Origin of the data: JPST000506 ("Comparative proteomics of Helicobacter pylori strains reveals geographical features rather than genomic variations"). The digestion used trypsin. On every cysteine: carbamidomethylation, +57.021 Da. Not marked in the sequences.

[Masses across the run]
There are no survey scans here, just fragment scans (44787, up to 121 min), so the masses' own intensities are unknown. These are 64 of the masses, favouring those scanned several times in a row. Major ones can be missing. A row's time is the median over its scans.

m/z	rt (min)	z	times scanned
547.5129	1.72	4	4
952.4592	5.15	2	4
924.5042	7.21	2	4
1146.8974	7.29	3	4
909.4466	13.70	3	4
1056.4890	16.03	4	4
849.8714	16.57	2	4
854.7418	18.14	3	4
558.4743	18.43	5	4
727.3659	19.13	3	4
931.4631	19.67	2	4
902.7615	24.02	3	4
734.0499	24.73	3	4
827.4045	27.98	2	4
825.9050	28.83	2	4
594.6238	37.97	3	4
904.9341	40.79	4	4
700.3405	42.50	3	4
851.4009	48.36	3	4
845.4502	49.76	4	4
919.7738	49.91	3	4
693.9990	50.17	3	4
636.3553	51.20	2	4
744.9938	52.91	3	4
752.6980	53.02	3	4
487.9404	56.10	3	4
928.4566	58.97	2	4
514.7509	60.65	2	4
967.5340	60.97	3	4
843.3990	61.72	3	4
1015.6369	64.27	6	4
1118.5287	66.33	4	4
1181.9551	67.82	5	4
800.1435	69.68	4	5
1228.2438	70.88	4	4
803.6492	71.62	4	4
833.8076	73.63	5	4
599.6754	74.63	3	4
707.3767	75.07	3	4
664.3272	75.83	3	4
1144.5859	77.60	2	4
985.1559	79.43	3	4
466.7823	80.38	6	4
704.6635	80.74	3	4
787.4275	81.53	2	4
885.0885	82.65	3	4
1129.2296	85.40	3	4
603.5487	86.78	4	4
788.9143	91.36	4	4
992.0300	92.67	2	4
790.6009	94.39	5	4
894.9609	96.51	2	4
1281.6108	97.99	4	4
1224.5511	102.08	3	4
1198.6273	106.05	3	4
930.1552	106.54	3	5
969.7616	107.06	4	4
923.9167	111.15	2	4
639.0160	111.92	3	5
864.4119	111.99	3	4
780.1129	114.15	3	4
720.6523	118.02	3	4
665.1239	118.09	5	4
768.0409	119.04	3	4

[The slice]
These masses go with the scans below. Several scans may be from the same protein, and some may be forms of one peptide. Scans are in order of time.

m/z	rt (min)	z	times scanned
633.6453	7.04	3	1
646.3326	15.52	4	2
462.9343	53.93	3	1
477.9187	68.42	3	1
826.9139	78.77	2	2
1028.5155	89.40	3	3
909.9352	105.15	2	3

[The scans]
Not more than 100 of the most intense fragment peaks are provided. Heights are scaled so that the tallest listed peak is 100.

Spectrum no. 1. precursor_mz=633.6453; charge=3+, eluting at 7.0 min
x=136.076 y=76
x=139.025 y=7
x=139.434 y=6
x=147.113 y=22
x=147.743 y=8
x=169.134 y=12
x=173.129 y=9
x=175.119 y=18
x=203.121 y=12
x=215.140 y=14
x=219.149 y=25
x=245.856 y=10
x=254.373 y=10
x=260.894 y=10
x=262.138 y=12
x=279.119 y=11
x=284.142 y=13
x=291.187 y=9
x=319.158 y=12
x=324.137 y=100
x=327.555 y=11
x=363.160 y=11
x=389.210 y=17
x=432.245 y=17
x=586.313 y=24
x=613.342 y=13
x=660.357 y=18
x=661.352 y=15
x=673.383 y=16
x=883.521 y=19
Top hit: no reliable match

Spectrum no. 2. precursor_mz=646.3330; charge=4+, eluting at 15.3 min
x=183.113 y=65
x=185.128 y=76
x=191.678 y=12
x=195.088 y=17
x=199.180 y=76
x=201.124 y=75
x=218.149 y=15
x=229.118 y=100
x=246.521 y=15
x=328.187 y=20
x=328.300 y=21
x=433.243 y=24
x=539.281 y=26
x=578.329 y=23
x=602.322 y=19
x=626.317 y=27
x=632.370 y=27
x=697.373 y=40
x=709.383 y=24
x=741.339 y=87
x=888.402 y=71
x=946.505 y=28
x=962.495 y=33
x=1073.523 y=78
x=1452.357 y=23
Top hit: ALLEGHFLLSSGFHSNYYLQSAK (weak, 60%)
Protein: Orotate phosphoribosyltransferase (pyrE, A0A1A9HBE0), if the peptide is right
Fragment assignments: {"b_2": 185.128, "y_2-NH3": 201.124, "y_2": 218.149, "y_4": 433.243, "y_6": 709.383, "y_9": 1073.523}

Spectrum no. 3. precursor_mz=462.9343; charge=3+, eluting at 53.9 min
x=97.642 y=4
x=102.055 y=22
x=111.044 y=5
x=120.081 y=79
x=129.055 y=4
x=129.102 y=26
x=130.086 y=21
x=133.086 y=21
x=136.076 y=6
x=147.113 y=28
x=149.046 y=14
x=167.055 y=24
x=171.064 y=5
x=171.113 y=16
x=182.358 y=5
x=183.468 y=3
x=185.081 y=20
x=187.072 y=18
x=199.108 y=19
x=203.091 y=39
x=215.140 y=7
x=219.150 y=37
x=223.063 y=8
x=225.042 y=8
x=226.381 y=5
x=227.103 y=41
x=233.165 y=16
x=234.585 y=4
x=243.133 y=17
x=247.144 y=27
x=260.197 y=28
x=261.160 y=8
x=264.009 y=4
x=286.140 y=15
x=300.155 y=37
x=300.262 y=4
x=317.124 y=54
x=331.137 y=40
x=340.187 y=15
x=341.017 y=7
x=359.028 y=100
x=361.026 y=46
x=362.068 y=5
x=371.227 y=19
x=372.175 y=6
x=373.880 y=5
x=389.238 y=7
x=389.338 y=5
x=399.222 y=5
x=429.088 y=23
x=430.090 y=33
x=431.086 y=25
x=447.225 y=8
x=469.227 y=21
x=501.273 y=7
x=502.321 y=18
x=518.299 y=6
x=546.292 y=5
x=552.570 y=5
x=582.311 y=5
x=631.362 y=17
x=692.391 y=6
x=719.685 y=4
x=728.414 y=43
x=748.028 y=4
Top hit: VFLGELPEIELK (very strong, 99%)
Protein: 3-dehydroquinate synthase (aroB, A0AAE7PIA0)
Fragment assignments: {"imm E": 102.055, "imm F": 120.081, "y_1-H2O": 129.102, "y_1-NH3": 130.086, "y_1": 147.113, "a_2": 219.150, "b_2": 247.144, "y_2": 260.197, "internal-LGE": 300.155, "internal-ELP": 340.187, "y_3-H2O": 371.227, "internal-EIE": 372.175, "y_3": 389.238, "internal-FLGE": 447.225, "internal-ELPE": 469.227, "y_4": 502.321, "a_5": 518.299, "b_5": 546.292, "internal-PEIEL": 582.311, "y_5": 631.362, "y_6": 728.414}

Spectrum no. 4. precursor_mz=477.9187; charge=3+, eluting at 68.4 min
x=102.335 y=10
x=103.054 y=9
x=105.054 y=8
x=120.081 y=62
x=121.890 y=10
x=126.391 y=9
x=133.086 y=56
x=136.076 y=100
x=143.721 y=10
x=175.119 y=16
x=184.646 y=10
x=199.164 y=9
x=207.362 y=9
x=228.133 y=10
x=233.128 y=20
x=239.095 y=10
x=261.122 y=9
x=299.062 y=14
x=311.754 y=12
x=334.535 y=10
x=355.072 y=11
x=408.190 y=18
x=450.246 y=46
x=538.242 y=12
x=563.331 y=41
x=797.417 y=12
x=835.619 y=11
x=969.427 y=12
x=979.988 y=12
Top hit: INPYFYAIFQR (very strong, 99%)
Protein: Outer membrane beta-barrel protein HofD (hofD, A0A518YFP5)
Fragment assignments: {"imm F": 120.081, "imm Y": 136.076, "y_1": 175.119, "b_2": 228.133, "internal-PY-CO": 233.128, "internal-PY": 261.122, "internal-PYF": 408.190, "y_3": 450.246, "y_4": 563.331}

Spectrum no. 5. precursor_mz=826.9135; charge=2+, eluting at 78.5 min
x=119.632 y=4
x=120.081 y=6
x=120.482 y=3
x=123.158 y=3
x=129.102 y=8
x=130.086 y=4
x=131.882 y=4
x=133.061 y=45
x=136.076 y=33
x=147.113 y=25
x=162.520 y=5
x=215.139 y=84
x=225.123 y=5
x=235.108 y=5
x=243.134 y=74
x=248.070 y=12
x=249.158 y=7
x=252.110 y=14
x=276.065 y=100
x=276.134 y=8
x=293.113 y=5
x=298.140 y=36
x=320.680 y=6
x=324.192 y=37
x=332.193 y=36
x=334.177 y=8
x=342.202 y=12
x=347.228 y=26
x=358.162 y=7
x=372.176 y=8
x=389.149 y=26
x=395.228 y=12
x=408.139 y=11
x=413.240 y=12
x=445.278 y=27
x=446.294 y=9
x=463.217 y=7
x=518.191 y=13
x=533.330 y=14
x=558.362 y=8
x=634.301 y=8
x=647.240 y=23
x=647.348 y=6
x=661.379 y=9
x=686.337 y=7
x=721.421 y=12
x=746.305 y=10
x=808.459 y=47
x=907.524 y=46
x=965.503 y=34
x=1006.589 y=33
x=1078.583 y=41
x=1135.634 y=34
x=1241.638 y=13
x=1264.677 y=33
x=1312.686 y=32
Top hit: DCLEEVVFQSVSIK (very strong, 99%)
Protein: 3-dehydroquinate synthase (aroB, A0AAE7PIA0)
Fragment assignments: {"imm F": 120.081, "y_1-H2O": 129.102, "y_1-NH3": 130.086, "y_1": 147.113, "internal-LE-CO": 215.139, "internal-LE-H2O": 225.123, "internal-LE": 243.134, "a_2": 248.070, "b_2": 276.065, "internal-FQ": 276.134, "y_3": 347.228, "internal-EEV": 358.162, "internal-LEE": 372.176, "b_3": 389.149, "y_4": 446.294, "b_4": 518.191, "y_5": 533.330, "b_5": 647.240, "y_6": 661.379, "b_6": 746.305, "y_7": 808.459, "y_8": 907.524, "y_9": 1006.589, "y_10": 1135.634, "y_11": 1264.677}

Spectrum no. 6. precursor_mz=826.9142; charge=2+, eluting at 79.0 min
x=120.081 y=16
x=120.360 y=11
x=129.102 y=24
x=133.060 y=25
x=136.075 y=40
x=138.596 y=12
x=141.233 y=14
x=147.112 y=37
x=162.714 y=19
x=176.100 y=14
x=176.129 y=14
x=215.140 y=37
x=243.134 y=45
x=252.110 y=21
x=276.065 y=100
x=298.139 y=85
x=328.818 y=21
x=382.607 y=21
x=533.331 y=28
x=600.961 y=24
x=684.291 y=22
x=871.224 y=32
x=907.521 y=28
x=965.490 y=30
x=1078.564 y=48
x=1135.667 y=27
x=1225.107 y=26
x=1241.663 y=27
Same precursor as scan 5. Recurring here: that scan's b_2, y_1, y_5 and y_8.
Top hit: DCLEEVVFQSVSIK (strong, 90%)
Protein: 3-dehydroquinate synthase (aroB, A0AAE7PIA0)
Fragment assignments: {"imm F": 120.081, "y_1-H2O": 129.102, "y_1": 147.112, "b_2": 276.065, "y_5": 533.331, "y_8": 907.521}

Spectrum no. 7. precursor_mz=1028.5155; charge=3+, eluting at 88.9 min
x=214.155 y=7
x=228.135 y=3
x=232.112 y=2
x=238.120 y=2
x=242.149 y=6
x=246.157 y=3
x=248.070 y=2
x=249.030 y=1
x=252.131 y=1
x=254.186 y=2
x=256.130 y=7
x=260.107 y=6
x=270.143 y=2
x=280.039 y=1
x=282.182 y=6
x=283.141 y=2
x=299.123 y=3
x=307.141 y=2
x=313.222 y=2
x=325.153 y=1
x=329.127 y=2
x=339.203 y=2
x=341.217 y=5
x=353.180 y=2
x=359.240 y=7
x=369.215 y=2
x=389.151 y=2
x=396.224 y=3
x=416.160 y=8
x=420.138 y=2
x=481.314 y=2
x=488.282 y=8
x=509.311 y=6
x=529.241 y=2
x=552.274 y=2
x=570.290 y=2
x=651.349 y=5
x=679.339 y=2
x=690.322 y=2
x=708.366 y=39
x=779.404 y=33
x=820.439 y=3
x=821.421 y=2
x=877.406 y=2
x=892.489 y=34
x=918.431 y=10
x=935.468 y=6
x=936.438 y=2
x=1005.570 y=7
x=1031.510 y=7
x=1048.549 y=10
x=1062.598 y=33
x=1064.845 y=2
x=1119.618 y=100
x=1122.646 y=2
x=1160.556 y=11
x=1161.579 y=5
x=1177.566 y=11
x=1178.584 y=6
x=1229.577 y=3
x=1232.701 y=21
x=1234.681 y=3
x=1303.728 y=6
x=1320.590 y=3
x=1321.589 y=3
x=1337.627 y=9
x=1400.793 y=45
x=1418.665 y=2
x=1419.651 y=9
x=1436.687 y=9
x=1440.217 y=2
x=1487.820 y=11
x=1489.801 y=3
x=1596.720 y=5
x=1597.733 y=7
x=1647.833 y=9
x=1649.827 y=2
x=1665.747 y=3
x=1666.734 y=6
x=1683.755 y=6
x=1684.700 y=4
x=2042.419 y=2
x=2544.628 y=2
Top hit: QIQEAHLDIECVCSPAIGGILAGYELAR (very strong, 99%)
Protein: Orotate phosphoribosyltransferase (pyrE, A0A1A9HBE0) (or a close relative)
Fragment assignments: {"a_2": 214.155, "internal-IGG": 228.135, "internal-CV-CO": 232.112, "internal-SPA-H2O": 238.120, "b_2": 242.149, "y_2": 246.157, "internal-CS": 248.070, "internal-SPA": 256.130, "internal-CV": 260.107, "internal-PAI": 282.182, "internal-PAIG": 339.203, "internal-IGGI": 341.217, "b_3-NH3": 353.180, "y_3": 359.240, "internal-SPAI": 369.215, "internal-ECV": 389.151, "internal-PAIGG": 396.224, "internal-CSPA": 416.160, "internal-CVC": 420.138, "y_4": 488.282, "internal-PAIGGI": 509.311, "b_5-H2O": 552.274, "b_5": 570.290, "y_5": 651.349, "b_6-NH3": 690.322, "y_6": 708.366, "y_7": 779.404, "b_7": 820.439, "y_8": 892.489, "b_8-NH3": 918.431, "b_8": 935.468, "y_9": 1005.570, "b_9-NH3": 1031.510, "b_9": 1048.549, "y_10": 1062.598, "y_11": 1119.618, "b_10-NH3": 1160.556, "b_10-NH3 iso1": 1161.579, "b_10": 1177.566, "b_10 iso1": 1178.584, "y_12": 1232.701, "y_13": 1303.728, "b_11-NH3": 1320.590, "b_11-NH3 iso1": 1321.589, "b_11": 1337.627, "y_14": 1400.793, "b_12-H2O": 1418.665, "b_12": 1436.687, "y_15": 1487.820, "b_13": 1596.720, "b_13 iso1": 1597.733, "y_16": 1647.833, "b_14-H2O": 1665.747, "b_14-NH3": 1666.734, "b_14": 1683.755}

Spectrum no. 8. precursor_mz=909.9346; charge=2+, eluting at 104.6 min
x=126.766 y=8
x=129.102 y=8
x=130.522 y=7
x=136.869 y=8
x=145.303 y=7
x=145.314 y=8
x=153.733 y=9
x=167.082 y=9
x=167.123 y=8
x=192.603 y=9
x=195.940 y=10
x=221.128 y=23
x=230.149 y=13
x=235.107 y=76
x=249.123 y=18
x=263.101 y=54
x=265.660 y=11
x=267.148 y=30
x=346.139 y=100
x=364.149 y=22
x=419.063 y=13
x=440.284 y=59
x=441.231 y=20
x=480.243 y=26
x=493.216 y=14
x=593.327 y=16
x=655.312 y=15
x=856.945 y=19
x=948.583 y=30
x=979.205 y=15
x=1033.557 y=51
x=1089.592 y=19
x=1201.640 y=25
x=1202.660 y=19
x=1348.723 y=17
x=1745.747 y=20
Top hit: unidentified

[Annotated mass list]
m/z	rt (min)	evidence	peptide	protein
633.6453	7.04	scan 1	no label	-
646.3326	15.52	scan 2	ALLEGHFLLSSGFHSNYYLQSAK (uncertain)	pyrE, if the peptide is right
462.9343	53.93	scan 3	VFLGELPEIELK	aroB
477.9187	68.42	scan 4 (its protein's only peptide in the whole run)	INPYFYAIFQR	hofD (rests on one peptide)
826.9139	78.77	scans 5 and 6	DCLEEVVFQSVSIK	aroB
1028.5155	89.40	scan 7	QIQEAHLDIECVCSPAIGGILAGYELAR	pyrE (or a close relative)
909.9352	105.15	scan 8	no label	-

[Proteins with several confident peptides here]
- Scans 3, 5 and 6: 2 peptides of 3-dehydroquinate synthase (aroB, A0AAE7PIA0). These scans cover residues 15-26 and 197-210 of its 343 residues.